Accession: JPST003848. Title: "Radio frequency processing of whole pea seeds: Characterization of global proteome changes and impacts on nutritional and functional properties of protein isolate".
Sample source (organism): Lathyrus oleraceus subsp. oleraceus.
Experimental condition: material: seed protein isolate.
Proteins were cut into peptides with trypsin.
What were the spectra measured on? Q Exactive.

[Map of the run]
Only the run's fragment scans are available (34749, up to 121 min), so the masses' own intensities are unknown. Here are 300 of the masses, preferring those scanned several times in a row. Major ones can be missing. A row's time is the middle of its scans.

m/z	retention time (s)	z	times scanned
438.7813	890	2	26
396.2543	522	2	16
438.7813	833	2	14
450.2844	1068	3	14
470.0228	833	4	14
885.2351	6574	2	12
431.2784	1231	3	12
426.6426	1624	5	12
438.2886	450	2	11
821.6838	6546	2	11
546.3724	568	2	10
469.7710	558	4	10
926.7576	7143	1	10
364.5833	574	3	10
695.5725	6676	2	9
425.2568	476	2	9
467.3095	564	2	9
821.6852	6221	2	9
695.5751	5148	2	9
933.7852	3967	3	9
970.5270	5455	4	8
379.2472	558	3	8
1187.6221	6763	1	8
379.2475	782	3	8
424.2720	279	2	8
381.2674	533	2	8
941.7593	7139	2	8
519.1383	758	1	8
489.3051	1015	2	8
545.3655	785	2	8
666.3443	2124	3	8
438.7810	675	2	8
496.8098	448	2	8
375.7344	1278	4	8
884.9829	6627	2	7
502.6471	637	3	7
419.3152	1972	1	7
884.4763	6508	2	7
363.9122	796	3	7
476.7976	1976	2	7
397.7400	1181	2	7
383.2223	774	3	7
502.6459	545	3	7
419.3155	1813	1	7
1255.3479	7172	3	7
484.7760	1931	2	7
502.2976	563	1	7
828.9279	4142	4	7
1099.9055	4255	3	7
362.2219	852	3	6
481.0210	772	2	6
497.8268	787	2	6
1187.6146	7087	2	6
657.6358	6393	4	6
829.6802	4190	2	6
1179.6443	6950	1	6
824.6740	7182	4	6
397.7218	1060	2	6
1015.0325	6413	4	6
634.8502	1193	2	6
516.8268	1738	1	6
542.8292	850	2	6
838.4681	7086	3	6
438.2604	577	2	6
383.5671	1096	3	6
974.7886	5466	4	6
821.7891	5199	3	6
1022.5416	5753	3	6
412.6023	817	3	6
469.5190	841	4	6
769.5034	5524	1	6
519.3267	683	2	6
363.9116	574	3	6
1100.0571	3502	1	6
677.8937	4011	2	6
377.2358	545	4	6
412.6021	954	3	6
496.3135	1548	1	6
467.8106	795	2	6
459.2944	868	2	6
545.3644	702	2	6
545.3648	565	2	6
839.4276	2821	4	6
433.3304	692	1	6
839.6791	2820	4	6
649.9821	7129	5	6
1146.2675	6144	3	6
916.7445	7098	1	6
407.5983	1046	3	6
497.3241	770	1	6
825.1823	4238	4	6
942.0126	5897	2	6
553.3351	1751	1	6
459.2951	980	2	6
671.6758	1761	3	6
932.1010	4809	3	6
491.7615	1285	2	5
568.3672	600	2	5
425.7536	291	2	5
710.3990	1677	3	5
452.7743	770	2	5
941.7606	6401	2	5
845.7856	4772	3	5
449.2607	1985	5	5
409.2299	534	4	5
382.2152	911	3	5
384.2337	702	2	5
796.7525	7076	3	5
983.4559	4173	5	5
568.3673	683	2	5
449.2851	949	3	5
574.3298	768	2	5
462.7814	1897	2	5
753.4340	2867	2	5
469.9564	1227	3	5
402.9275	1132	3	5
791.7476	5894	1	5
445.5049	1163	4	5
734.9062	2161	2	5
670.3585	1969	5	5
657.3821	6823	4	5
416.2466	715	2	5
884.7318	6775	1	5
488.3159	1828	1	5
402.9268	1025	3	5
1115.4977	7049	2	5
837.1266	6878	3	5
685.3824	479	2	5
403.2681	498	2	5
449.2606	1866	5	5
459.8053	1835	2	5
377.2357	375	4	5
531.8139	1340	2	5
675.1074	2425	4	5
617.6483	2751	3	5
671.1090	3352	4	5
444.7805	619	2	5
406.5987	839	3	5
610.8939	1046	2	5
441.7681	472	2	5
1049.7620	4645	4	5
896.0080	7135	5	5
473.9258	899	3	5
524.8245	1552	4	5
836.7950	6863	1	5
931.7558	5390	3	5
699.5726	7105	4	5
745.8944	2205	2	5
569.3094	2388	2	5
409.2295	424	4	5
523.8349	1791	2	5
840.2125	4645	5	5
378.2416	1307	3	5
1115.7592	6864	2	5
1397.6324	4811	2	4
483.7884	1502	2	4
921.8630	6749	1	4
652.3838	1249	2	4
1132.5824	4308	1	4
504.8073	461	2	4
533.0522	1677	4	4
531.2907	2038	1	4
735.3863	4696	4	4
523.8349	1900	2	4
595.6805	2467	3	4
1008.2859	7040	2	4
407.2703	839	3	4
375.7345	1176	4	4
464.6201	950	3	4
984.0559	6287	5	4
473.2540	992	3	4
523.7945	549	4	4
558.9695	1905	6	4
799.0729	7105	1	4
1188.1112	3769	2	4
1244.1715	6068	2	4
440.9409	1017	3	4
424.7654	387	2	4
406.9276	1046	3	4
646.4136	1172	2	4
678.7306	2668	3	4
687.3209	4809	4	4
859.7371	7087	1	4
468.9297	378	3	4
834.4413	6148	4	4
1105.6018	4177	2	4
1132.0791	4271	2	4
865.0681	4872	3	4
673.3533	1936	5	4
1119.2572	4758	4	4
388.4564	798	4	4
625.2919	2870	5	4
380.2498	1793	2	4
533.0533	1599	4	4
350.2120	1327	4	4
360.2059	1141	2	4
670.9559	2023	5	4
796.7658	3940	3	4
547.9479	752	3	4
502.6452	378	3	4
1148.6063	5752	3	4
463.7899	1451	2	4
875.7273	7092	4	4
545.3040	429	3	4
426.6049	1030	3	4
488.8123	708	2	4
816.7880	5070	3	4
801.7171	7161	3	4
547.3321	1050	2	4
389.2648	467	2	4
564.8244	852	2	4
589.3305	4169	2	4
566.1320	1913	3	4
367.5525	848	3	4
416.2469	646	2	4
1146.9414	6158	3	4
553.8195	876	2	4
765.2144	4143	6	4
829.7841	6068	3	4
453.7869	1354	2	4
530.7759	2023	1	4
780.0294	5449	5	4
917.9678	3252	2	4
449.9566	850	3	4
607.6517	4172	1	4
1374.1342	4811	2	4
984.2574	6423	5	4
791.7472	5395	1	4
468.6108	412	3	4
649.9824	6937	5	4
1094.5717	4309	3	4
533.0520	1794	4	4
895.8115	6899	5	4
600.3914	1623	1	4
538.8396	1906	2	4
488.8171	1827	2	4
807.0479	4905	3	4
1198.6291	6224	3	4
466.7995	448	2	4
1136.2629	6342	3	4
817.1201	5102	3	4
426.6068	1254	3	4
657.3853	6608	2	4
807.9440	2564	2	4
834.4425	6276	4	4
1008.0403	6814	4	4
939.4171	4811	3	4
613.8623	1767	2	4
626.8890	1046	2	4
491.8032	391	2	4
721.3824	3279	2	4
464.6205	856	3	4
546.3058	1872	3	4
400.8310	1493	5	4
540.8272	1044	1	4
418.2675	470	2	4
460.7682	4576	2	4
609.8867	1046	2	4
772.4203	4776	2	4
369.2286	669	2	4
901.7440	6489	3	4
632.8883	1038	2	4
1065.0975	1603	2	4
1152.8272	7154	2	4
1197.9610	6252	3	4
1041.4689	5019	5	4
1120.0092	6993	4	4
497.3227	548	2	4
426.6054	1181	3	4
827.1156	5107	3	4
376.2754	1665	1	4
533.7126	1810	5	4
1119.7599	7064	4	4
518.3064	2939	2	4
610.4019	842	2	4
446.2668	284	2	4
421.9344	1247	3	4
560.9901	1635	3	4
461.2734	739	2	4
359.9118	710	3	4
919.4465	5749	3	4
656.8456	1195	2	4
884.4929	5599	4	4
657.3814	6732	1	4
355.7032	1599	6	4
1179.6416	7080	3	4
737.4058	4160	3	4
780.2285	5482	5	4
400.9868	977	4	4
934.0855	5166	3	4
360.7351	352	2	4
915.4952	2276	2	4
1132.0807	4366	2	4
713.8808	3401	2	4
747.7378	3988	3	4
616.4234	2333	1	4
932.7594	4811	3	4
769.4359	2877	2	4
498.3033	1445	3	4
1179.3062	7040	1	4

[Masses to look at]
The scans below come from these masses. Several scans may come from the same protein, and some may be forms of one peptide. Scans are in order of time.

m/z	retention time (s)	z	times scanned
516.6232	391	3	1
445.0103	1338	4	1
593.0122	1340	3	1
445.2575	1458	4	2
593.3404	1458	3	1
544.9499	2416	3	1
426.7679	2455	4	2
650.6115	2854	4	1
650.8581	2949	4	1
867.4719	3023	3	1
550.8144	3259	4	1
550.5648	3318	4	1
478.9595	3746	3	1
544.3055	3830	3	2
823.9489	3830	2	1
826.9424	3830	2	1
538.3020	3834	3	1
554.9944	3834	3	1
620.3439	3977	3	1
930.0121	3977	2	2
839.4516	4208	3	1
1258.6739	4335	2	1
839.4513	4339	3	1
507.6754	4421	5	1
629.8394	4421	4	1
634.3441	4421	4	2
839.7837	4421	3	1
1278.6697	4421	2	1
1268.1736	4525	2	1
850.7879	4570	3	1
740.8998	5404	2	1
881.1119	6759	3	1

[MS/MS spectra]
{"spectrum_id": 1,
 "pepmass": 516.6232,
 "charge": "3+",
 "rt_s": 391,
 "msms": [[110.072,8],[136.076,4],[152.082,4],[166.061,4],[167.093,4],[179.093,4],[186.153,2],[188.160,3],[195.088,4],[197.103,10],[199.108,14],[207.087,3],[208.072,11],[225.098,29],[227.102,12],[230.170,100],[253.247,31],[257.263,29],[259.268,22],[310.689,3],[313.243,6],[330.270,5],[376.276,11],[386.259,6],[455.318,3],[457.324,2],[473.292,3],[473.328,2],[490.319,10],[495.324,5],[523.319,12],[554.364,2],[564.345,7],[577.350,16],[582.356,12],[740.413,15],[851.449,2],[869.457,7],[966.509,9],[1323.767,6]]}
Annotated peaks: 376.276 -> y1 +K[+229.1629], 490.319 -> y2 +N, 577.350 -> y3 +S, 740.413 -> y4 +Y, 869.457 -> y5 +E, 966.509 -> y6 +P, 1323.767 -> y7 +K[+229.1629], 225.098 -> b2 +SH, 582.356 -> b3 +K[+229.1629], 473.292 -> y2-NH3, 851.449 -> y5-H2O, 207.087 -> b2-H2O, 564.345 -> b3-H2O, 197.103 -> a2, 554.364 -> a3, 110.072 -> H immonium, 136.076 -> Y immonium, 230.170 -> tag ion
Proposed peptides:
  SHK[+229.1629]PEYSNK[+229.1629] 99%

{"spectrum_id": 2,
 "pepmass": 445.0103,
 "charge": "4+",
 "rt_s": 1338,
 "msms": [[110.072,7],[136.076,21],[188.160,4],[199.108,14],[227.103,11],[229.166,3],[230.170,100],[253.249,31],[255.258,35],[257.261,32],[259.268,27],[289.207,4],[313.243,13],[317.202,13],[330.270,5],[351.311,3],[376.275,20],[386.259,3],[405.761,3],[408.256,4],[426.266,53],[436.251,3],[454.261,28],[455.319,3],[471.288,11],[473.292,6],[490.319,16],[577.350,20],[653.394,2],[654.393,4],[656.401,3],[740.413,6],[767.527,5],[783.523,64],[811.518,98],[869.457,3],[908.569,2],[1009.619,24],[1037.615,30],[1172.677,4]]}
Against scan 1, this peptide measures about 229.16 Da heavier. Recurring here: that scan's y1, y2, y3, y4 and y5. Moved by the same mass: scan 1's b2 to 454.261, b3 to 811.518.
Annotated peaks: 376.275 -> y1 +K[+229.1629], 490.319 -> y2 +N, 577.350 -> y3 +S, 740.413 -> y4 +Y, 869.457 -> y5 +E, 317.202 -> b1 +[+229.1629]-S, 454.261 -> b2 +H, 811.518 -> b3 +K[+229.1629], 908.569 -> b4 +P, 1037.615 -> b5 +E, 473.292 -> y2-NH3, 436.251 -> b2-H2O, 289.207 -> a1, 426.266 -> a2, 783.523 -> a3, 1009.619 -> a5, 199.108 -> int(PE-CO), 227.103 -> int(PE), 455.319 -> int(K[+229.1629]P), 110.072 -> H immonium, 136.076 -> Y immonium, 230.170 -> tag ion
Proposed peptides:
  [+229.1629]-SHK[+229.1629]PEYSNK[+229.1629] 99%

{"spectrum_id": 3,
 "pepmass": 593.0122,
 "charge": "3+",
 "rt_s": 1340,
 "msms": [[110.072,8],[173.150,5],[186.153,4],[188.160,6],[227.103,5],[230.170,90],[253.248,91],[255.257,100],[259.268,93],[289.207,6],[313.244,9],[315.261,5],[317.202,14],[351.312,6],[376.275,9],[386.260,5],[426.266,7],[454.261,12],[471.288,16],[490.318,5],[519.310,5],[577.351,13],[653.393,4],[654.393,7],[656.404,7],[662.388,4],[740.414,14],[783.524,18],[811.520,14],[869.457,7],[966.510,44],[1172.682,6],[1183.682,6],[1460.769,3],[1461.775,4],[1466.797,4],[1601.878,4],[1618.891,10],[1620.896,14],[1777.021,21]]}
Same neutral mass as scan 2, in a different charge state and at about the same time. The peaks in common include that scan's b1, b2, b3, y1, y2, y3, y4 and y5.
Annotated peaks: 376.275 -> y1 +K[+229.1629], 490.318 -> y2 +N, 577.351 -> y3 +S, 740.414 -> y4 +Y, 869.457 -> y5 +E, 966.510 -> y6 +P, 662.388 -> y7^2 +K[+229.1629], 317.202 -> b1 +[+229.1629]-S, 454.261 -> b2 +H, 811.520 -> b3 +K[+229.1629], 519.310 -> b5^2 +PE, 289.207 -> a1, 426.266 -> a2, 783.524 -> a3, 1777.021 -> parent, 110.072 -> H immonium, 230.170 -> tag ion
Proposed peptides:
  [+229.1629]-SHK[+229.1629]PEYSNK[+229.1629] 99%

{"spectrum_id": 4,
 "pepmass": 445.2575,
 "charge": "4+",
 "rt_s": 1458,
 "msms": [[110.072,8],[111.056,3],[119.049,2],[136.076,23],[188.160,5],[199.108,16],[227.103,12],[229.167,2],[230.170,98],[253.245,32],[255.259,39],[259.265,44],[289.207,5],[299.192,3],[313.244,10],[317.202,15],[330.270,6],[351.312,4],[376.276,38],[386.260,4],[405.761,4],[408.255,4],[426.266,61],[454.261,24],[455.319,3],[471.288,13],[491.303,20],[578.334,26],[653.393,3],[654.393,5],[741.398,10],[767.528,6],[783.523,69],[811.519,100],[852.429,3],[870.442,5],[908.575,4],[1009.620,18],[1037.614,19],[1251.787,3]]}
Compared with scan 3, the neutral mass is about 0.99 Da heavier. Recurring here: scan 3's b1, b2, b3 and y1. Moved by the same mass: that scan's y2 to 491.303, y3 to 578.334, y4 to 741.398, y5 to 870.442.
Annotated peaks: 376.276 -> y1 +K[+229.1629], 491.303 -> y2 +N[+0.9840], 578.334 -> y3 +S, 741.398 -> y4 +Y, 870.442 -> y5 +E, 317.202 -> b1 +[+229.1629]-S, 454.261 -> b2 +H, 811.519 -> b3 +K[+229.1629], 908.575 -> b4 +P, 1037.614 -> b5 +E, 852.429 -> y5-H2O, 289.207 -> a1, 426.266 -> a2, 783.523 -> a3, 1009.620 -> a5, 199.108 -> int(PE-CO), 227.103 -> int(PE), 455.319 -> int(K[+229.1629]P), 110.072 -> H immonium, 136.076 -> Y immonium, 230.170 -> tag ion
Proposed peptides:
  [+229.1629]-SHK[+229.1629]PEYSN[+0.9840]K[+229.1629] 99%

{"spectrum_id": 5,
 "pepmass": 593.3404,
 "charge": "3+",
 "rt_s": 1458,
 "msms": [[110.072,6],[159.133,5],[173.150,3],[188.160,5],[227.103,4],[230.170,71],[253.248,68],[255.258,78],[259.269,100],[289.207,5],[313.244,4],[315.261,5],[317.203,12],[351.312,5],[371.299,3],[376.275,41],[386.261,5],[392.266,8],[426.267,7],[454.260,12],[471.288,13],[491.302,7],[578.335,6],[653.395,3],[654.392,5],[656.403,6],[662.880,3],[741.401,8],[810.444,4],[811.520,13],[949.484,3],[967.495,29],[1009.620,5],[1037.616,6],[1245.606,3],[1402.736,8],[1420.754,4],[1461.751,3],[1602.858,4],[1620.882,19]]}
The same neutral mass as scan 4, at another charge and at about the same time. The peaks in common include scan 4's b1, b2, b3, b5, y1, y2, y3 and y4.
Annotated peaks: 376.275 -> y1 +K[+229.1629], 491.302 -> y2 +N[+0.9840], 578.335 -> y3 +S, 741.401 -> y4 +Y, 967.495 -> y6 +PE, 662.880 -> y7^2 +K[+229.1629], 317.203 -> b1 +[+229.1629]-S, 454.260 -> b2 +H, 811.520 -> b3 +K[+229.1629], 1037.616 -> b5 +PE, 1402.736 -> b8 +YSN[+0.9840], 949.484 -> y6-H2O, 289.207 -> a1, 426.267 -> a2, 1009.620 -> a5, 110.072 -> H immonium, 230.170 -> tag ion
Proposed peptides:
  [+229.1629]-SHK[+229.1629]PEYSN[+0.9840]K[+229.1629] 99%

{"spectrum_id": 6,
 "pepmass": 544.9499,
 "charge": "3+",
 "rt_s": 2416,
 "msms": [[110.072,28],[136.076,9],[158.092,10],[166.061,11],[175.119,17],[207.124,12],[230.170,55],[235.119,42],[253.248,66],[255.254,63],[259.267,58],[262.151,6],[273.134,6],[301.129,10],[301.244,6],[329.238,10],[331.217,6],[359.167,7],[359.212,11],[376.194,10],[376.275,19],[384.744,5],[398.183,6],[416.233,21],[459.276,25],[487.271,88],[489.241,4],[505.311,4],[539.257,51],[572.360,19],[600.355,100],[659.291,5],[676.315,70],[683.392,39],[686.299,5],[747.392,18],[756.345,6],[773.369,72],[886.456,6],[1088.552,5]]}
Annotated peaks: 175.119 -> y1 +R, 262.151 -> y2 +S, 376.194 -> y3 +N, 539.257 -> y4 +Y, 676.315 -> y5 +H, 773.369 -> y6 +P, 886.456 -> y7 +L, 359.212 -> b1 +[+229.1629]-E, 416.233 -> b2 +G, 487.271 -> b3 +A, 600.355 -> b4 +L, 747.392 -> b5 +M[+15.9949], 158.092 -> y1-NH3, 359.167 -> y3-NH3, 659.291 -> y5-NH3, 756.345 -> y6-NH3, 683.392 -> b5-CH4SO, 331.217 -> a1, 459.276 -> a3, 572.360 -> a4, 207.124 -> int(PH-CO), 235.119 -> int(PH), 273.134 -> int(HY-CO), 301.129 -> int(HY), 398.183 -> int(PHY), 110.072 -> H immonium, 136.076 -> Y immonium, 230.170 -> tag ion
Proposed peptides:
  [+229.1629]-EGALM[+15.9949]LPHYNSR 99%

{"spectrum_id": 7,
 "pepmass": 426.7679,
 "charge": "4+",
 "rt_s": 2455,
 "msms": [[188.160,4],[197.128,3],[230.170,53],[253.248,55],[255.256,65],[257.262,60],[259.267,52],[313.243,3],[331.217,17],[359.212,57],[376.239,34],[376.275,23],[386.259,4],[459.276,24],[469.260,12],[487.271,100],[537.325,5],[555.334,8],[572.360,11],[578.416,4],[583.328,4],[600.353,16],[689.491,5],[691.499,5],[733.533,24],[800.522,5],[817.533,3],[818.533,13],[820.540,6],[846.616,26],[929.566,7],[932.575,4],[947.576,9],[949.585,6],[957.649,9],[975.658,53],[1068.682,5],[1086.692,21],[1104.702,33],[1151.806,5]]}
Annotated peaks: 376.275 -> y1 +K[+229.1629], 733.533 -> y2 +K[+229.1629], 846.616 -> y3 +L, 975.658 -> y4 +E, 1104.702 -> y5 +E, 359.212 -> b1 +[+229.1629]-E, 487.271 -> b2 +Q, 600.353 -> b3 +I, 957.649 -> y4-H2O, 1086.692 -> y5-H2O, 469.260 -> b2-H2O, 583.328 -> b3-NH3, 331.217 -> a1, 459.276 -> a2, 572.360 -> a3, 230.170 -> tag ion
Proposed peptides:
  [+229.1629]-EQIEELK[+229.1629]K[+229.1629] 99%

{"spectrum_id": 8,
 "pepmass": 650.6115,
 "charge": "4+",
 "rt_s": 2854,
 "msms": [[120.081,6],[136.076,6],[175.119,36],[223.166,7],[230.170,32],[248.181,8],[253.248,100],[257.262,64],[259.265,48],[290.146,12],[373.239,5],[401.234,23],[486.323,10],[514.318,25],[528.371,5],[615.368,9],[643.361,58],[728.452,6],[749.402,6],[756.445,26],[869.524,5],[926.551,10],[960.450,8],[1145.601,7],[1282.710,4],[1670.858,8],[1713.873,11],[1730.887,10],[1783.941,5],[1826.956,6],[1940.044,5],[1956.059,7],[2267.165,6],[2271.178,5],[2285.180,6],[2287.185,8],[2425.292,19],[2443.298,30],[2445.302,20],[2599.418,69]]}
Annotated peaks: 175.119 -> y1 +R, 290.146 -> y2 +D, 960.450 -> y7, 1730.887 -> y12, 401.234 -> b2 +[+229.1629]-GN, 514.318 -> b3 +L, 643.361 -> b4 +E, 756.445 -> b5 +L, 869.524 -> b6 +L, 926.551 -> b7 +G, 2425.292 -> b17, 1713.873 -> y12-NH3, 1826.956 -> y13-NH3, 1940.044 -> y14-NH3, 373.239 -> a2, 486.323 -> a3, 615.368 -> a4, 728.452 -> a5, 2599.418 -> parent, 528.371 -> int(GLK[+229.1629]), 230.170 -> tag ion
Proposed peptides:
  [+229.1629]-GNLELLGLK[+229.1629]NEQQEREDR 99%

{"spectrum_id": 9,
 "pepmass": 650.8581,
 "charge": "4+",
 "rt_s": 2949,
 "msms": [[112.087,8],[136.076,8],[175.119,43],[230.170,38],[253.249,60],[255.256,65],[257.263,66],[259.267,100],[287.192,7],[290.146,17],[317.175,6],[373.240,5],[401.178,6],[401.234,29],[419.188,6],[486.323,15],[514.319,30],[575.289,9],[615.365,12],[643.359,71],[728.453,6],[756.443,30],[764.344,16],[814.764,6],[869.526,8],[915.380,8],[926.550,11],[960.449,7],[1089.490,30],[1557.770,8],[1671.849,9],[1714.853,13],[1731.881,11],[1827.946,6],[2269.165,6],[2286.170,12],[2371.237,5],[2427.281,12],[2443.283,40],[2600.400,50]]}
Compared with scan 8, the neutral mass is about 0.99 Da heavier. Shared peaks include scan 8's b3, b4, b5, b6, b7, y1, y2 and y7. Shifted by that mass: that scan's y12 to 1731.881.
Annotated peaks: 175.119 -> y1 +R, 290.146 -> y2 +D, 419.188 -> y3 +E, 575.289 -> y4 +R, 960.449 -> y7 +QQE, 1089.490 -> y8 +E, 1731.881 -> y12, 287.192 -> b1 +[+229.1629]-G, 401.234 -> b2 +N, 514.319 -> b3 +L, 643.359 -> b4 +E, 756.443 -> b5 +L, 869.526 -> b6 +L, 926.550 -> b7 +G, 401.178 -> y3-H2O, 1714.853 -> y12-NH3, 1827.946 -> y13-NH3, 373.240 -> a2, 486.323 -> a3, 615.365 -> a4, 728.453 -> a5, 2600.400 -> parent, 112.087 -> R-NH3 immonium, 230.170 -> tag ion
Proposed peptides:
  [+229.1629]-GNLELLGLK[+229.1629]N[+0.9840]EQQEREDR 98%

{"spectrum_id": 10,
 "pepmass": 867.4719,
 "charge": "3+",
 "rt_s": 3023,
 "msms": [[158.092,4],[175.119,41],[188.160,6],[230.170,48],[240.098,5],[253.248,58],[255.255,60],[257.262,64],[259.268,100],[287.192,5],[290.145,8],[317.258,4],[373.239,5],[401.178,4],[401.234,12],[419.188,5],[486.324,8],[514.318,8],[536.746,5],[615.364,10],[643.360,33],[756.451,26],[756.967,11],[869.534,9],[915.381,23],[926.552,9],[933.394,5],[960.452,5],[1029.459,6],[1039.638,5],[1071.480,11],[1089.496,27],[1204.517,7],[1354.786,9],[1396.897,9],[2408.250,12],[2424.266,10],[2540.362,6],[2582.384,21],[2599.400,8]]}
Same neutral mass as scan 9, in a different charge state. Shared peaks include that scan's b5, b6, b7, y1, y2, y3, y7 and y8.
Annotated peaks: 175.119 -> y1 +R, 290.145 -> y2 +D, 419.188 -> y3 +E, 960.452 -> y7, 1089.496 -> y8 +E, 1204.517 -> y9 +N[+0.9840], 287.192 -> b1 +[+229.1629]-G, 401.234 -> b2 +N, 514.318 -> b3 +L, 643.360 -> b4 +E, 756.451 -> b5 +L, 869.534 -> b6 +L, 926.552 -> b7 +G, 1039.638 -> b8 +L, 1396.897 -> b9 +K[+229.1629], 158.092 -> y1-NH3, 401.178 -> y3-H2O, 1071.480 -> y8-H2O, 536.746 -> y8-NH3^2, 2408.250 -> b17-H2O, 373.239 -> a2, 486.324 -> a3, 615.364 -> a4, 230.170 -> tag ion
Proposed peptides:
  [+229.1629]-GNLELLGLK[+229.1629]N[+0.9840]EQQEREDR 90%

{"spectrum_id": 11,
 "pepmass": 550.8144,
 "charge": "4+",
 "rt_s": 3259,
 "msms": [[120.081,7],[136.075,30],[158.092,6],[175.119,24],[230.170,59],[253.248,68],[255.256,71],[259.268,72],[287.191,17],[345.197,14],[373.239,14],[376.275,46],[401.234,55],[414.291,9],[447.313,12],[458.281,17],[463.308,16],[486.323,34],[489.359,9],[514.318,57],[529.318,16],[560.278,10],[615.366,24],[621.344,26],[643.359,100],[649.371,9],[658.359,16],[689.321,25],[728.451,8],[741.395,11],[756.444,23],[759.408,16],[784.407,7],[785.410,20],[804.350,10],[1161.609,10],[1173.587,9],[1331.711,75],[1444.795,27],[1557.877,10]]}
Against scan 10, the neutral mass is about 400.17 Da lighter. Shared peaks include that scan's b1, b2, b3, b4, b5 and y1. Shifted by that mass: that scan's y7 to 560.278 (y4 here), y8 to 689.321 (y5 here), y9 to 804.350 (y6 here).
Annotated peaks: 175.119 -> y1 +R, 560.278 -> y4 +QQE, 689.321 -> y5 +E, 804.350 -> y6 +N[+0.9840], 1161.609 -> y7 +K[+229.1629], 1331.711 -> y9 +GL, 1444.795 -> y10 +L, 1557.877 -> y11 +L, 287.191 -> b1 +[+229.1629]-G, 401.234 -> b2 +N, 514.318 -> b3 +L, 643.359 -> b4 +E, 756.444 -> b5 +L, 158.092 -> y1-NH3, 373.239 -> a2, 486.323 -> a3, 615.366 -> a4, 728.451 -> a5, 230.170 -> tag ion
Proposed peptides:
  [+229.1629]-GNLELLGLK[+229.1629]N[+0.9840]EQQER 99%

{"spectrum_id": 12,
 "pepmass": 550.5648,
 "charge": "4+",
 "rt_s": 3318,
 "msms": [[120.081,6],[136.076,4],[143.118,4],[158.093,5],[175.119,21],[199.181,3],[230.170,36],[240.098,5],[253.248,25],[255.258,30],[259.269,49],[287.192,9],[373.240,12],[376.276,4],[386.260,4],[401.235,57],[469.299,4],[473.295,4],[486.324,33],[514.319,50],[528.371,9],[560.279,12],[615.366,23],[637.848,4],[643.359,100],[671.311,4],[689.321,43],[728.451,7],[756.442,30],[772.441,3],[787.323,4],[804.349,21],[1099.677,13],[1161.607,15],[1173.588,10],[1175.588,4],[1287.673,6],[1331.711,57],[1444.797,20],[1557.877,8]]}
Relative to scan 11, this peptide measures about 1.00 Da lighter. The peaks in common include that scan's b1, b2, b3, b4, b5, y1, y4 and y5.
Annotated peaks: 175.119 -> y1 +R, 560.279 -> y4 +QQE, 689.321 -> y5 +E, 287.192 -> b1 +[+229.1629]-G, 401.235 -> b2 +N, 514.319 -> b3 +L, 643.359 -> b4 +E, 756.442 -> b5 +L, 158.093 -> y1-NH3, 671.311 -> y5-H2O, 373.240 -> a2, 486.324 -> a3, 615.366 -> a4, 728.451 -> a5, 469.299 -> int(LELL), 528.371 -> int(GLK[+229.1629]), 230.170 -> tag ion
Proposed peptides:
  [+229.1629]-GNLELLGLK[+229.1629]NEQQER 90%

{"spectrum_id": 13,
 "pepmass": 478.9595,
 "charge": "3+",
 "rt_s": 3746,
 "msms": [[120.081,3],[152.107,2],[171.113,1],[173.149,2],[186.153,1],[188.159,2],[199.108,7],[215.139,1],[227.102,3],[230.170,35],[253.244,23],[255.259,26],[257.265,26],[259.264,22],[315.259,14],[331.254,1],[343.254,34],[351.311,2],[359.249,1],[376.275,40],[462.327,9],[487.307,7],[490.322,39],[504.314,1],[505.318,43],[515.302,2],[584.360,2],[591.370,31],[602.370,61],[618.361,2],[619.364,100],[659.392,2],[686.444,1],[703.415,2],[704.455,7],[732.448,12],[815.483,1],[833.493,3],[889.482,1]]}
Annotated peaks: 376.275 -> y1 +K[+229.1629], 505.318 -> y2 +E, 602.370 -> y3 +P, 703.415 -> y4 +T, 343.254 -> b1 +[+229.1629]-L, 490.322 -> b2 +F, 619.364 -> b3 +E, 732.448 -> b4 +I, 833.493 -> b5 +T, 359.249 -> y1-NH3, 487.307 -> y2-H2O, 584.360 -> y3-H2O, 815.483 -> b5-H2O, 315.259 -> a1, 462.327 -> a2, 591.370 -> a3, 704.455 -> a4, 171.113 -> int(TP-CO), 199.108 -> int(TP), 215.139 -> int(IT), 227.102 -> int(PE), 120.081 -> F immonium, 230.170 -> tag ion
Proposed peptides:
  [+229.1629]-LFEITPEK[+229.1629] 99%

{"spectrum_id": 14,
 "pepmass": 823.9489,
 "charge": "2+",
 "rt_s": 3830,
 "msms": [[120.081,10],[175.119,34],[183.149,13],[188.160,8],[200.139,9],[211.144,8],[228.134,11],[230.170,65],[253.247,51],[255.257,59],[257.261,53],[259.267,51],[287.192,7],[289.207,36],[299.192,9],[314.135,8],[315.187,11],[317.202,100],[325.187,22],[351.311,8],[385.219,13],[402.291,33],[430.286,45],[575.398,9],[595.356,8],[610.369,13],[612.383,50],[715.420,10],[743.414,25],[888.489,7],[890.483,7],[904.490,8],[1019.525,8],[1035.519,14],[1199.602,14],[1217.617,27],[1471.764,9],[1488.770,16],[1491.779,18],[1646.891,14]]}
Annotated peaks: no assignments
Proposed peptides: no reliable match

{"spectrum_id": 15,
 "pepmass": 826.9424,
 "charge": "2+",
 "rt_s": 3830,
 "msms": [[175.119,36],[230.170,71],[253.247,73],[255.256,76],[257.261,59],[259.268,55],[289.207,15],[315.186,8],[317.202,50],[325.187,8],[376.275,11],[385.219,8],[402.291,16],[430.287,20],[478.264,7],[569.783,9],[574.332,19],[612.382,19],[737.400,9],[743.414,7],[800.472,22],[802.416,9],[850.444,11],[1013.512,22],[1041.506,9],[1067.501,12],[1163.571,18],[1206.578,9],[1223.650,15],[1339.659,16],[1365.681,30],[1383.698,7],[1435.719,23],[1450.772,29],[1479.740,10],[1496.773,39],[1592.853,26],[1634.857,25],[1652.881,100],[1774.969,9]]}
Annotated peaks: 175.119 -> y1 +R, 612.382 -> y5, 317.202 -> b1 +[+229.1629]-S, 430.287 -> b2 +L, 743.414 -> b5 +PSE, 1041.506 -> b7 +FE[+21.9819], 1365.681 -> b10 +PIN, 385.219 -> y3-NH3, 1206.578 -> y10-NH3, 289.207 -> a1, 402.291 -> a2, 1013.512 -> a7, 1652.881 -> parent, 325.187 -> int(PIN), 230.170 -> tag ion
Proposed peptides:
  [+229.1629]-SLPSEFEPINLR + a sodium ion in place of a proton (+21.982 Da) (site open) 90%

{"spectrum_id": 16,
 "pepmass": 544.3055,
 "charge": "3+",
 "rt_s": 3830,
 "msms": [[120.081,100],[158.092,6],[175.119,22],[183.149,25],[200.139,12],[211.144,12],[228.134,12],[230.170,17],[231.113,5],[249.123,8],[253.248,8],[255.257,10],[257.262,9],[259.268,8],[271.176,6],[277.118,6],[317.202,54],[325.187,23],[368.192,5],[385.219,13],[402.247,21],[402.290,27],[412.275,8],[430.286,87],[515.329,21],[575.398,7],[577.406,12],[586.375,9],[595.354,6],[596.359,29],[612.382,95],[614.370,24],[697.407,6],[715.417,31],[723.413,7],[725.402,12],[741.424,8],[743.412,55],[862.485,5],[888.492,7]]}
Relative to scan 15, the neutral mass is about 21.98 Da lighter. Recurring here: that scan's b1, b2, b5, y1 and y5.
Annotated peaks: 175.119 -> y1 +R, 402.247 -> y3 +NL, 515.329 -> y4 +I, 612.382 -> y5 +P, 741.424 -> y6 +E, 888.492 -> y7 +F, 317.202 -> b1 +[+229.1629]-S, 430.286 -> b2 +L, 614.370 -> b4 +PS, 743.412 -> b5 +E, 158.092 -> y1-NH3, 271.176 -> y2-NH3, 385.219 -> y3-NH3, 595.354 -> y5-NH3, 723.413 -> y6-H2O, 412.275 -> b2-H2O, 596.359 -> b4-H2O, 725.402 -> b5-H2O, 402.290 -> a2, 586.375 -> a4, 715.417 -> a5, 183.149 -> int(LP-CO), 200.139 -> int(IN-CO), 211.144 -> int(LP), 228.134 -> int(IN), 249.123 -> int(EF-CO), 277.118 -> int(EF), 325.187 -> int(PIN), 120.081 -> F immonium, 230.170 -> tag ion
Proposed peptides:
  [+229.1629]-SLPSEFEPINLR 99%

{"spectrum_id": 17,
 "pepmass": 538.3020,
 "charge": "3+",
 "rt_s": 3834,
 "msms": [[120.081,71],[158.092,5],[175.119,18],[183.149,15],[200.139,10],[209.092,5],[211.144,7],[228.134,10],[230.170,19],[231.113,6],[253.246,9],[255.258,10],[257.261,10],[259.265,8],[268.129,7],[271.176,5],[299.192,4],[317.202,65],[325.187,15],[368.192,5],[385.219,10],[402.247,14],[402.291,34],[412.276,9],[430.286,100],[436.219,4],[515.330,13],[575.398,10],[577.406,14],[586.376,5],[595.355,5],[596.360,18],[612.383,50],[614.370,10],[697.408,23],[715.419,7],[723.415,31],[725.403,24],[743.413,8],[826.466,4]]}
Against scan 16, the neutral mass is about 18.01 Da lighter. Recurring here: scan 16's b1, b2, b4, b5, y1, y3, y4 and y5. Moved by the same mass: that scan's y6 to 723.415.
Annotated peaks: 175.119 -> y1 +R, 402.247 -> y3 +NL, 515.330 -> y4 +I, 612.383 -> y5 +P, 723.415 -> y6 +E[-18.0106], 317.202 -> b1 +[+229.1629]-S, 430.286 -> b2 +L, 614.370 -> b4 +PS, 743.413 -> b5 +E, 158.092 -> y1-NH3, 271.176 -> y2-NH3, 385.219 -> y3-NH3, 595.355 -> y5-NH3, 412.276 -> b2-H2O, 596.360 -> b4-H2O, 725.403 -> b5-H2O, 402.291 -> a2, 586.376 -> a4, 715.419 -> a5, 183.149 -> int(LP-CO), 200.139 -> int(IN-CO), 209.092 -> int(E[-18.0106]P), 211.144 -> int(LP), 228.134 -> int(IN), 325.187 -> int(PIN), 436.219 -> int(E[-18.0106]PIN), 120.081 -> F immonium, 230.170 -> tag ion
Proposed peptides:
  [+229.1629]-SLPSEFE[-18.0106]PINLR 85%

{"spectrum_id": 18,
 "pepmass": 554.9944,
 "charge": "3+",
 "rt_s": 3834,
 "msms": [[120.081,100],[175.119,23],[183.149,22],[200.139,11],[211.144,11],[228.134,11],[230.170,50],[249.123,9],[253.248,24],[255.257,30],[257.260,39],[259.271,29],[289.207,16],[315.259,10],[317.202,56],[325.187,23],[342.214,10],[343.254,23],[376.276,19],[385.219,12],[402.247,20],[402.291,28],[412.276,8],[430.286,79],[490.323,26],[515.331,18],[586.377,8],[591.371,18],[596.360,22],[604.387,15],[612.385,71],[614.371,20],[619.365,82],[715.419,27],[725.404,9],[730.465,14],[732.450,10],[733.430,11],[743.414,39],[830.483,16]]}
Against scan 13, this peptide measures about 228.10 Da heavier. Shared peaks include scan 13's b1, b2, b3, b4 and y1. Shifted by that mass: that scan's y2 to 733.430 (y3 here), y3 to 830.483 (y4 here).
Annotated peaks: 376.276 -> y1 +K[+229.1629], 604.387 -> y2 +K[+100.0160], 733.430 -> y3 +E, 830.483 -> y4 +P, 343.254 -> b1 +[+229.1629]-L, 490.323 -> b2 +F, 619.365 -> b3 +E, 732.450 -> b4 +I, 586.377 -> y2-H2O, 715.419 -> y3-H2O, 315.259 -> a1, 591.371 -> a3, 120.081 -> F immonium, 230.170 -> tag ion
Proposed peptides:
  [+229.1629]-LFEITPEK[+100.0160]K[+229.1629] 90%

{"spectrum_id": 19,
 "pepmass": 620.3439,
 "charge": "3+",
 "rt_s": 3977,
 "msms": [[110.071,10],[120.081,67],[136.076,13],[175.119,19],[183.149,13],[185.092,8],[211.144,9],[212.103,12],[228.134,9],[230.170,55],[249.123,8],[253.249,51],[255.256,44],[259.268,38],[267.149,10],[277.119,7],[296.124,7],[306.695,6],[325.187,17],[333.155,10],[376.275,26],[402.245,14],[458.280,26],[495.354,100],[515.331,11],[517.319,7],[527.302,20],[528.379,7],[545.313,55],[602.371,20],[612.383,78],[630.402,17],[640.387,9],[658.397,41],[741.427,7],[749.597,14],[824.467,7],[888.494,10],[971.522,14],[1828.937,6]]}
Relative to scan 16, this peptide measures about 228.12 Da heavier. The peaks in common include scan 16's y1, y3, y4, y5, y6 and y7. Shifted by that mass: that scan's b1 to 545.313 (b2 here), b2 to 658.397 (b3 here), b5 to 971.522 (b6 here).
Annotated peaks: 175.119 -> y1 +R, 402.245 -> y3 +NL, 515.331 -> y4 +I, 612.383 -> y5 +P, 306.695 -> y5^2, 741.427 -> y6 +E, 888.494 -> y7 +F, 458.280 -> b1 +[+229.1629]-K[+100.0160], 545.313 -> b2 +S, 658.397 -> b3 +L, 971.522 -> b6 +PSE, 527.302 -> b2-H2O, 640.387 -> b3-H2O, 824.467 -> b5-H2O, 517.319 -> a2, 630.402 -> a3, 183.149 -> int(LP-CO), 185.092 -> int(PS), 211.144 -> int(LP), 228.134 -> int(IN), 249.123 -> int(EF-CO), 277.119 -> int(EF), 325.187 -> int(PIN), 120.081 -> F immonium, 230.170 -> tag ion
Proposed peptides:
  [+229.1629]-K[+100.0160]SLPSEFEPINLR 90%

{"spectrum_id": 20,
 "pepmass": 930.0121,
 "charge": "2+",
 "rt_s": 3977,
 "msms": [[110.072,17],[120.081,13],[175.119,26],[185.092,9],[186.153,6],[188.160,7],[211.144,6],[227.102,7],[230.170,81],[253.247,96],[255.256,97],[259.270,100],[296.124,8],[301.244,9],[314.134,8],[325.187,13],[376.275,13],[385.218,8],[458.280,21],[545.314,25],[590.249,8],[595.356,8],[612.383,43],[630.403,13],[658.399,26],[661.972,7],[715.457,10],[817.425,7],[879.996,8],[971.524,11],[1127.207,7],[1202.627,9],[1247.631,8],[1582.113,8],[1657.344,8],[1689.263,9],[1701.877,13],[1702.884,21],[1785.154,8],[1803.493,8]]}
Same neutral mass as scan 19, in a different charge state and at about the same time. Recurring here: scan 19's b1, b2, b3, b6, y1 and y5.
Annotated peaks: 175.119 -> y1 +R, 612.383 -> y5, 458.280 -> b1 +[+229.1629]-K[+100.0160], 545.314 -> b2 +S, 658.399 -> b3 +L, 971.524 -> b6 +PSE, 1247.631 -> b8 +FE, 385.218 -> y3-NH3, 595.356 -> y5-NH3, 630.403 -> a3, 296.124 -> int(PSE-H2O), 314.134 -> int(PSE), 325.187 -> int(PIN), 590.249 -> int(PSEFE), 120.081 -> F immonium, 230.170 -> tag ion
Proposed peptides:
  [+229.1629]-K[+100.0160]SLPSEFEPINLR 90%

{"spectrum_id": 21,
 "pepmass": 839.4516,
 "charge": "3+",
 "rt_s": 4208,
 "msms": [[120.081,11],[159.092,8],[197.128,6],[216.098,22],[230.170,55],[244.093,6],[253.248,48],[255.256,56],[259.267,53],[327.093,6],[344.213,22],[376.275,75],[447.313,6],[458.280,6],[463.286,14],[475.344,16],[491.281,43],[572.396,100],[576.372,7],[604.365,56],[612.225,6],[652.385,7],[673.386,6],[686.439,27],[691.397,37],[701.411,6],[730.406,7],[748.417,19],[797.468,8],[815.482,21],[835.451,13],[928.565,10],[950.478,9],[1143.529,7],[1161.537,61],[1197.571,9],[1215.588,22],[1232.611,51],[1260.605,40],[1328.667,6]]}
Annotated peaks: no assignments
Proposed peptides: no confident match

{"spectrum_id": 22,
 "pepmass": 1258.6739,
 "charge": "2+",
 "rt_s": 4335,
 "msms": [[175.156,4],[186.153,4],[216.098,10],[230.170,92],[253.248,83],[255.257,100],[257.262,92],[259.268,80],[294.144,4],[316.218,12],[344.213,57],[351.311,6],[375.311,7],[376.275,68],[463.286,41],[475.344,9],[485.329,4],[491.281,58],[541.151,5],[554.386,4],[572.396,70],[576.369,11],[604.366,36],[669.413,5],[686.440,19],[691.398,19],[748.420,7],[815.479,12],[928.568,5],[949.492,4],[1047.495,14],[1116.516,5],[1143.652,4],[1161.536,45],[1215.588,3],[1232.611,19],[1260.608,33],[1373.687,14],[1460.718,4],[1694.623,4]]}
Annotated peaks: 376.275 -> y1 +K[+229.1629], 475.344 -> y2 +V, 572.396 -> y3 +P, 686.440 -> y4 +N, 815.479 -> y5 +E, 928.568 -> y6 +I, 1143.652 -> y8 +SQ, 344.213 -> b1 +[+229.1629]-N, 491.281 -> b2 +F, 604.366 -> b3 +L, 691.398 -> b4 +S, 748.420 -> b5 +G, 1047.495 -> b8 +SDD[-18.0106], 1161.536 -> b9 +N, 1260.608 -> b10 +V, 1373.687 -> b11 +I, 1460.718 -> b12 +S, 554.386 -> y3-H2O, 669.413 -> y4-NH3, 316.218 -> a1, 463.286 -> a2, 576.369 -> a3, 1232.611 -> a10, 216.098 -> int(SQ), 230.170 -> tag ion
Proposed peptides:
  [+229.1629]-NFLSGSDD[-18.0106]NVISQIENPVK[+229.1629] 35%
  [+229.1629]-NFLSGSD[-18.0106]DNVISQIENPVK[+229.1629] 35%
  [+229.1629]-NFLSGS[-18.0106]DDNVISQIENPVK[+229.1629] 20%

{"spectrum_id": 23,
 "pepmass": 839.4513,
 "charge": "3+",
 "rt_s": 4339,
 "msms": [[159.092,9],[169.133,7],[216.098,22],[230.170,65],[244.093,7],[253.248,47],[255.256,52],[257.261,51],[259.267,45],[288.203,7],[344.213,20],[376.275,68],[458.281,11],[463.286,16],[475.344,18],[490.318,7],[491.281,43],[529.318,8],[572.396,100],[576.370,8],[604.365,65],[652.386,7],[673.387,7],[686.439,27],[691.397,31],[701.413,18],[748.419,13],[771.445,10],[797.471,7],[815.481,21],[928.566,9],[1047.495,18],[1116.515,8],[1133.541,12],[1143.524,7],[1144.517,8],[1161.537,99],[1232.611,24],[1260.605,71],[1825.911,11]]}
Annotated peaks: 376.275 -> y1 +K[+229.1629], 475.344 -> y2 +V, 572.396 -> y3 +P, 686.439 -> y4 +N, 815.481 -> y5 +E, 928.566 -> y6 +I, 344.213 -> b1 +[+229.1629]-N, 491.281 -> b2 +F, 604.365 -> b3 +L, 691.397 -> b4 +S, 748.419 -> b5 +G, 1047.495 -> b8 +SD[-18.0106]D, 1161.537 -> b9 +N, 1260.605 -> b10 +V, 797.471 -> y5-H2O, 673.387 -> b4-H2O, 1143.524 -> b9-H2O, 1144.517 -> b9-NH3, 463.286 -> a2, 576.370 -> a3, 1133.541 -> a9, 1232.611 -> a10, 216.098 -> int(SQ), 244.093 -> int(EN), 230.170 -> tag ion
Proposed peptides:
  [+229.1629]-NFLSGSD[-18.0106]DNVISQIENPVK[+229.1629] 35%
  [+229.1629]-NFLSGSDD[-18.0106]NVISQIENPVK[+229.1629] 35%
  [+229.1629]-NFLSGS[-18.0106]DDNVISQIENPVK[+229.1629] 20%

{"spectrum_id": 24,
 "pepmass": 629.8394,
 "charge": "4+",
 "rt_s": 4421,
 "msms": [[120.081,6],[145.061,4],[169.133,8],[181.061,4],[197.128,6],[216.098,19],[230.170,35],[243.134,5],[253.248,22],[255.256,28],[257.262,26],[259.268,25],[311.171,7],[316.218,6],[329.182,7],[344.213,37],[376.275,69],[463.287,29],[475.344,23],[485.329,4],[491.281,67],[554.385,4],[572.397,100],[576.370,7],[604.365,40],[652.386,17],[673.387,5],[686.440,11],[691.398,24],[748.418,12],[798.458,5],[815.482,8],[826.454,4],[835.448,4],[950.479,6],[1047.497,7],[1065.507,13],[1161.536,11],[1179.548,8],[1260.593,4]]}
Annotated peaks: no assignments
Proposed peptides: unknown

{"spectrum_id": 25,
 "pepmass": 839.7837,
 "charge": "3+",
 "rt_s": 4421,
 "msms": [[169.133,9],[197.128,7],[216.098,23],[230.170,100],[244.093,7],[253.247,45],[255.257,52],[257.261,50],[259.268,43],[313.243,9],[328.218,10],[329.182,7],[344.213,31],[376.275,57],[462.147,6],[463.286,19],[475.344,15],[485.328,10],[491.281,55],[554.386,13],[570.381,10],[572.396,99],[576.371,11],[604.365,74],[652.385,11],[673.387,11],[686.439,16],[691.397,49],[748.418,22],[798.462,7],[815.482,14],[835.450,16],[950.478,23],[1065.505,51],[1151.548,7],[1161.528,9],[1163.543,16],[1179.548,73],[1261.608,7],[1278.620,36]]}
Annotated peaks: 376.275 -> y1 +K[+229.1629], 475.344 -> y2 +V, 572.396 -> y3 +P, 686.439 -> y4 +N, 815.482 -> y5 +E, 344.213 -> b1 +[+229.1629]-N, 491.281 -> b2 +F, 604.365 -> b3 +L, 691.397 -> b4 +S, 748.418 -> b5 +G, 835.450 -> b6 +S, 950.478 -> b7 +D, 1065.505 -> b8 +D, 1179.548 -> b9 +N, 1278.620 -> b10 +V, 554.386 -> y3-H2O, 798.462 -> y5-NH3, 673.387 -> b4-H2O, 1161.528 -> b9-H2O, 463.286 -> a2, 576.371 -> a3, 1151.548 -> a9, 169.133 -> int(PV-CO), 197.128 -> int(PV), 216.098 -> int(EN-CO), 244.093 -> int(EN), 230.170 -> tag ion
Proposed peptides:
  [+229.1629]-NFLSGSDDNVISQ[-17.0265]IENPVK[+229.1629] 70%

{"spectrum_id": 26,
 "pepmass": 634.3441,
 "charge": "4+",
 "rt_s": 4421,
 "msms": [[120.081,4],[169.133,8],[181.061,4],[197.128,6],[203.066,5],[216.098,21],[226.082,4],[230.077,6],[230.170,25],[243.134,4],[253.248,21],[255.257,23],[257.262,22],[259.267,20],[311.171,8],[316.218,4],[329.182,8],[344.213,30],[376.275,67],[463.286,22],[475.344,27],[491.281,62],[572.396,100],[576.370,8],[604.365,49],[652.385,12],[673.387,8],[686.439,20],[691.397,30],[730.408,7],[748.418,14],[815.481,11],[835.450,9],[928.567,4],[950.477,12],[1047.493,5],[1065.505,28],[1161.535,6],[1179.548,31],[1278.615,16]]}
Annotated peaks: 376.275 -> y1 +K[+229.1629], 475.344 -> y2 +V, 572.396 -> y3 +P, 686.439 -> y4 +N, 815.481 -> y5 +E, 928.567 -> y6 +I, 344.213 -> b1 +[+229.1629]-N, 491.281 -> b2 +F, 604.365 -> b3 +L, 691.397 -> b4 +S, 748.418 -> b5 +G, 835.450 -> b6 +S, 950.477 -> b7 +D, 1065.505 -> b8 +D, 1179.548 -> b9 +N, 1278.615 -> b10 +V, 673.387 -> b4-H2O, 730.408 -> b5-H2O, 1047.493 -> b8-H2O, 1161.535 -> b9-H2O, 316.218 -> a1, 463.286 -> a2, 576.370 -> a3, 169.133 -> int(PV-CO), 197.128 -> int(PV), 203.066 -> int(SD), 216.098 -> int(SQ), 230.077 -> int(DN), 243.134 -> int(IE), 311.171 -> int(NPV), 329.182 -> int(ISQ), 120.081 -> F immonium, 230.170 -> tag ion
Proposed peptides:
  [+229.1629]-NFLSGSDDNVISQIENPVK[+229.1629] 99%

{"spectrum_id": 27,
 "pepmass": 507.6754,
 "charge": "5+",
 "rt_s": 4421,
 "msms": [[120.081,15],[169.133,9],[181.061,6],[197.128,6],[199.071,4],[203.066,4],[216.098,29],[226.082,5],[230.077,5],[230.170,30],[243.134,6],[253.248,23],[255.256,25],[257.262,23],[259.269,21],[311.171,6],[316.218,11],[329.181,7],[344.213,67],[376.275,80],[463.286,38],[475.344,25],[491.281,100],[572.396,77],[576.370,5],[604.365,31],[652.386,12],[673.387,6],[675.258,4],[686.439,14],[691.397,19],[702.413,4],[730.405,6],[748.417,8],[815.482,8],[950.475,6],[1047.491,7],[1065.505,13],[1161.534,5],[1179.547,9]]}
The same neutral mass as scan 26, at another charge and at about the same time. Recurring here: that scan's b7, b8, b9, y1, y2, y3, y4 and y5.
Annotated peaks: 376.275 -> y1 +K[+229.1629], 475.344 -> y2 +V, 572.396 -> y3 +P, 686.439 -> y4 +N, 815.482 -> y5 +E, 344.213 -> b1 +[+229.1629]-N, 491.281 -> b2 +F, 604.365 -> b3 +L, 691.397 -> b4 +S, 748.417 -> b5 +G, 950.475 -> b7 +SD, 1065.505 -> b8 +D, 1179.547 -> b9 +N, 673.387 -> b4-H2O, 730.405 -> b5-H2O, 1047.491 -> b8-H2O, 1161.534 -> b9-H2O, 316.218 -> a1, 463.286 -> a2, 576.370 -> a3, 169.133 -> int(PV-CO), 197.128 -> int(PV), 203.066 -> int(SD), 216.098 -> int(SQ), 230.077 -> int(DN), 243.134 -> int(IE), 311.171 -> int(NPV), 329.181 -> int(ISQ), 120.081 -> F immonium, 230.170 -> tag ion
Proposed peptides:
  [+229.1629]-NFLSGSDDNVISQIENPVK[+229.1629] 99%

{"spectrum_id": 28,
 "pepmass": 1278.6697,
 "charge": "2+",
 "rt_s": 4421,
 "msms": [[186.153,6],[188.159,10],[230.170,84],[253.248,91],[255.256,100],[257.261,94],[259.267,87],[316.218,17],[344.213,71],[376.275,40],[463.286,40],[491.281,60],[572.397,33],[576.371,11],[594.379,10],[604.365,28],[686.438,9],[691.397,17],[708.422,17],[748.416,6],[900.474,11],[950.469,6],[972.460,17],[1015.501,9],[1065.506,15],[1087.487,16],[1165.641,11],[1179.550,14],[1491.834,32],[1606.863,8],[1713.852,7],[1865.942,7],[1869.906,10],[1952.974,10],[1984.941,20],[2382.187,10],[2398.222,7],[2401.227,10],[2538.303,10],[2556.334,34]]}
Compared with scan 26, this peptide measures about 21.98 Da heavier. Shared peaks include that scan's b4, b5, b7, b8, b9, y1, y3 and y4.
Annotated peaks: 376.275 -> y1 +K[+229.1629], 572.397 -> y3 +PV, 686.438 -> y4 +N, 1165.641 -> y8, 1491.834 -> y11 +NVI, 1606.863 -> y12 +D, 1865.942 -> y15 +GSD, 1952.974 -> y16 +S, 344.213 -> b1 +[+229.1629]-N, 491.281 -> b2 +F, 604.365 -> b3 +L, 691.397 -> b4 +S, 748.416 -> b5 +G, 950.469 -> b7 +SD, 1065.506 -> b8 +D, 1179.550 -> b9 +N, 1984.941 -> b16, 316.218 -> a1, 463.286 -> a2, 576.371 -> a3, 2556.334 -> parent, 230.170 -> tag ion
Proposed peptides:
  [+229.1629]-NFLSGSDDNVISQIENPVK[+229.1629] with a sodium ion in place of a proton (+21.982 Da); the site is not settled 90%

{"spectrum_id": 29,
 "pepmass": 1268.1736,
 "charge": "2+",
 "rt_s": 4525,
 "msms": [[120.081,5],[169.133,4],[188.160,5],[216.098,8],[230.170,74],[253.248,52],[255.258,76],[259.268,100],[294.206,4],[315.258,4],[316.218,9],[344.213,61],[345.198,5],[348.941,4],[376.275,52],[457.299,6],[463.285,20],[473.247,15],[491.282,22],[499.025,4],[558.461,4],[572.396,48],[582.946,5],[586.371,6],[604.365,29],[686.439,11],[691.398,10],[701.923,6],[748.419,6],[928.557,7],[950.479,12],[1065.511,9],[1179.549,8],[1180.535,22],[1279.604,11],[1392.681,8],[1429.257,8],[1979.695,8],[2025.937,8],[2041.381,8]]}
Relative to scan 26, this peptide measures about 0.99 Da heavier. The peaks in common include scan 26's b3, b4, b5, b7, b8, y1, y3 and y4. Moved by the same mass: that scan's b9 to 1180.535, b10 to 1279.604.
Annotated peaks: 376.275 -> y1 +K[+229.1629], 572.396 -> y3 +PV, 686.439 -> y4 +N, 344.213 -> b1 +[+229.1629]-N, 491.282 -> b2 +F, 604.365 -> b3 +L, 691.398 -> b4 +S, 748.419 -> b5 +G, 950.479 -> b7 +SD, 1065.511 -> b8 +D, 1180.535 -> b9 +N[+0.9840], 1279.604 -> b10 +V, 1392.681 -> b11 +I, 316.218 -> a1, 463.285 -> a2, 216.098 -> int(SQ), 120.081 -> F immonium, 230.170 -> tag ion
Proposed peptides:
  [+229.1629]-NFLSGSDDN[+0.9840]VISQIENPVK[+229.1629] 98%

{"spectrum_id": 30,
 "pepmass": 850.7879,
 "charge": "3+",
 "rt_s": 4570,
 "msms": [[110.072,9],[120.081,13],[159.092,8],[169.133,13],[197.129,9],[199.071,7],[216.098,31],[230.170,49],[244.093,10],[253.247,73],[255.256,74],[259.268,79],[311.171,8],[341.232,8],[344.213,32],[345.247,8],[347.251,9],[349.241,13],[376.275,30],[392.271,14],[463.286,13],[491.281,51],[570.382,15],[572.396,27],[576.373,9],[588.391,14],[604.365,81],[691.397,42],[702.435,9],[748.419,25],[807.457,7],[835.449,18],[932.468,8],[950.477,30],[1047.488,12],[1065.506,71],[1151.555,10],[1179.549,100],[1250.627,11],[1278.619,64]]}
Compared with scan 26, the neutral mass is about 15.99 Da heavier. The peaks in common include that scan's b4, b5, b6, b7, b8, b9, b10 and y1. Shifted by that mass: scan 26's y3 to 588.391, y4 to 702.435.
Annotated peaks: 376.275 -> y1 +K[+229.1629], 588.391 -> y3 +P[+15.9949]V, 702.435 -> y4 +N, 344.213 -> b1 +[+229.1629]-N, 491.281 -> b2 +F, 604.365 -> b3 +L, 691.397 -> b4 +S, 748.419 -> b5 +G, 835.449 -> b6 +S, 950.477 -> b7 +D, 1065.506 -> b8 +D, 1179.549 -> b9 +N, 1278.619 -> b10 +V, 570.382 -> y3-H2O, 932.468 -> b7-H2O, 1047.488 -> b8-H2O, 463.286 -> a2, 576.373 -> a3, 807.457 -> a6, 1151.555 -> a9, 1250.627 -> a10, 216.098 -> int(SQ), 244.093 -> int(EN), 120.081 -> F immonium, 230.170 -> tag ion
Proposed peptides:
  [+229.1629]-NFLSGSDDNVISQIENP[+15.9949]VK[+229.1629] 75%

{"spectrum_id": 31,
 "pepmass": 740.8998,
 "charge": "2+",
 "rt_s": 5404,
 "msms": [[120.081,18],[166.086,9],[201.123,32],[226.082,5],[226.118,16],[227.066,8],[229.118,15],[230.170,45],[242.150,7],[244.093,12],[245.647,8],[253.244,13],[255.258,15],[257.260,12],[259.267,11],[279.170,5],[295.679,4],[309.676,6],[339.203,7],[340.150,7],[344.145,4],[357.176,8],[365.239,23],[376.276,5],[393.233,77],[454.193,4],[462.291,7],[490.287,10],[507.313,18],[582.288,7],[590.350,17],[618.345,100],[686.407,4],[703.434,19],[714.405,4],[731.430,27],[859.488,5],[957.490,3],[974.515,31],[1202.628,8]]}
Annotated peaks: 166.086 -> y1 +F, 279.170 -> y2 +L, 393.233 -> b1 +[+229.1629]-Y, 490.287 -> b2 +P, 618.345 -> b3 +Q, 731.430 -> b4 +L, 859.488 -> b5 +Q, 974.515 -> b6 +D, 1202.628 -> b8 +LD, 714.405 -> b4-NH3, 957.490 -> b6-NH3, 365.239 -> a1, 462.291 -> a2, 590.350 -> a3, 703.434 -> a4, 201.123 -> int(DL-CO), 226.118 -> int(PQ), 229.118 -> int(DL), 242.150 -> int(QL), 244.093 -> int(QD), 339.203 -> int(PQL), 344.145 -> int(DLD), 357.176 -> int(LQD), 582.288 -> int(PQLQD), 120.081 -> F immonium, 230.170 -> tag ion
Proposed peptides:
  [+229.1629]-YPQLQDLDLF 99%

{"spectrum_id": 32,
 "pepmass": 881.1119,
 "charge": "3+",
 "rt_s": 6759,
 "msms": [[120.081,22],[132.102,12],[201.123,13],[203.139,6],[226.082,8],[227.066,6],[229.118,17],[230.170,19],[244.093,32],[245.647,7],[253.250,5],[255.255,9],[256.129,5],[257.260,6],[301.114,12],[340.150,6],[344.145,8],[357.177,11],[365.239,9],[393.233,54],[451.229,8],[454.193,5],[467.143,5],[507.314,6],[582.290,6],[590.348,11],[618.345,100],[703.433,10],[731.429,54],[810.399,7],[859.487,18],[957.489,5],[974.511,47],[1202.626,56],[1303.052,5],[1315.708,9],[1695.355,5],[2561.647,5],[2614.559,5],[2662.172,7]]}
Compared with scan 31, the neutral mass is about 1160.53 Da heavier. Recurring here: scan 31's b1, b3, b4, b5, b6 and b8.
Annotated peaks: 132.102 -> y1 +L, 203.139 -> y2 +A, 393.233 -> b1 +[+229.1629]-Y, 618.345 -> b3 +PQ, 731.429 -> b4 +L, 859.487 -> b5 +Q, 974.511 -> b6 +D, 1202.626 -> b8 +LD, 1315.708 -> b9 +L, 957.489 -> b6-NH3, 365.239 -> a1, 590.348 -> a3, 703.433 -> a4, 201.123 -> int(DL-CO), 229.118 -> int(DL), 244.093 -> int(QD), 301.114 -> int(NEG), 344.145 -> int(DLD), 357.177 -> int(LQD), 582.290 -> int(PQLQD), 120.081 -> F immonium, 230.170 -> tag ion
Proposed peptides:
  [+229.1629]-YPQLQDLDLFVSC[+45.9877]VEINEGAL 90%

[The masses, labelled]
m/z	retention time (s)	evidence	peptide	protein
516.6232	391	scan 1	SHK[+229.1629]PEYSNK[+229.1629]	cvc
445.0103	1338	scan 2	[+229.1629]-SHK[+229.1629]PEYSNK[+229.1629]	cvc
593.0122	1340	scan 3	[+229.1629]-SHK[+229.1629]PEYSNK[+229.1629]	cvc
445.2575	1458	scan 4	[+229.1629]-SHK[+229.1629]PEYSN[+0.9840]K[+229.1629]	cvc
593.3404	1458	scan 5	[+229.1629]-SHK[+229.1629]PEYSN[+0.9840]K[+229.1629]	cvc
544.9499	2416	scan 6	[+229.1629]-EGALM[+15.9949]LPHYNSR	cvc
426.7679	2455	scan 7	[+229.1629]-EQIEELK[+229.1629]K[+229.1629]	cvc
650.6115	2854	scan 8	[+229.1629]-GNLELLGLK[+229.1629]NEQQEREDR	cvc
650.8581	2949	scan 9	[+229.1629]-GNLELLGLK[+229.1629]N[+0.9840]EQQEREDR	cvc
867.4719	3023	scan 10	[+229.1629]-GNLELLGLK[+229.1629]N[+0.9840]EQQEREDR	cvc
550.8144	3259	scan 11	[+229.1629]-GNLELLGLK[+229.1629]N[+0.9840]EQQER	cvc
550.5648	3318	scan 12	[+229.1629]-GNLELLGLK[+229.1629]NEQQER	cvc
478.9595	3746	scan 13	[+229.1629]-LFEITPEK[+229.1629]	cvc
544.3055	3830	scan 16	[+229.1629]-SLPSEFEPINLR	cvc
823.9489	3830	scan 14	unknown	-
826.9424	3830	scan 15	[+229.1629]-SLPSEFEPINLR + a sodium ion in place of a proton (+21.982 Da) (site open)	cvc
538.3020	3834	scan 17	[+229.1629]-SLPSEFE[-18.0106]PINLR	cvc
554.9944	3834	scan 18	[+229.1629]-LFEITPEK[+100.0160]K[+229.1629]	cvc
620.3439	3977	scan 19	[+229.1629]-K[+100.0160]SLPSEFEPINLR	cvc
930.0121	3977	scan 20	[+229.1629]-K[+100.0160]SLPSEFEPINLR	cvc
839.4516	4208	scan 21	unknown	-
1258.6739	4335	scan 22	[+229.1629]-NFLSGSDD[-18.0106]NVISQIENPVK[+229.1629] (site uncertain)	cvc
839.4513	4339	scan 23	[+229.1629]-NFLSGSD[-18.0106]DNVISQIENPVK[+229.1629] (site uncertain)	cvc
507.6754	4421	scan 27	[+229.1629]-NFLSGSDDNVISQIENPVK[+229.1629]	cvc
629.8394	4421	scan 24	unknown	-
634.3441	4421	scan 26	[+229.1629]-NFLSGSDDNVISQIENPVK[+229.1629]	cvc
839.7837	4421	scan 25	[+229.1629]-NFLSGSDDNVISQ[-17.0265]IENPVK[+229.1629] (uncertain)	cvc, if the peptide is right
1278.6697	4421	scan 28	[+229.1629]-NFLSGSDDNVISQIENPVK[+229.1629] and a sodium ion in place of a proton (+21.982 Da), position not fixed by the fragments	cvc
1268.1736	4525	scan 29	[+229.1629]-NFLSGSDDN[+0.9840]VISQIENPVK[+229.1629]	cvc
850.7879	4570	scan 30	[+229.1629]-NFLSGSDDNVISQIENP[+15.9949]VK[+229.1629] (uncertain)	cvc, if the peptide is right
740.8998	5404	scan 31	[+229.1629]-YPQLQDLDLF	cvc
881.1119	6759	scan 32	[+229.1629]-YPQLQDLDLFVSC[+45.9877]VEINEGAL	cvc

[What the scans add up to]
- Scans 1, 2, 3, 4, 5, 6, 7, 8, 9, 10, 11, 12, 13, 15, 16, 17, 18, 19, 20, 22, 23, 26, 27, 28, 29, 31 and 32: 12 peptides of Convicilin (cvc, Q9M3X6). These scans cover residues 388-395, 403-424, 428-465, 477-494 and 545-563 of its 613 residues. Scans 25 and 30 may belong here too.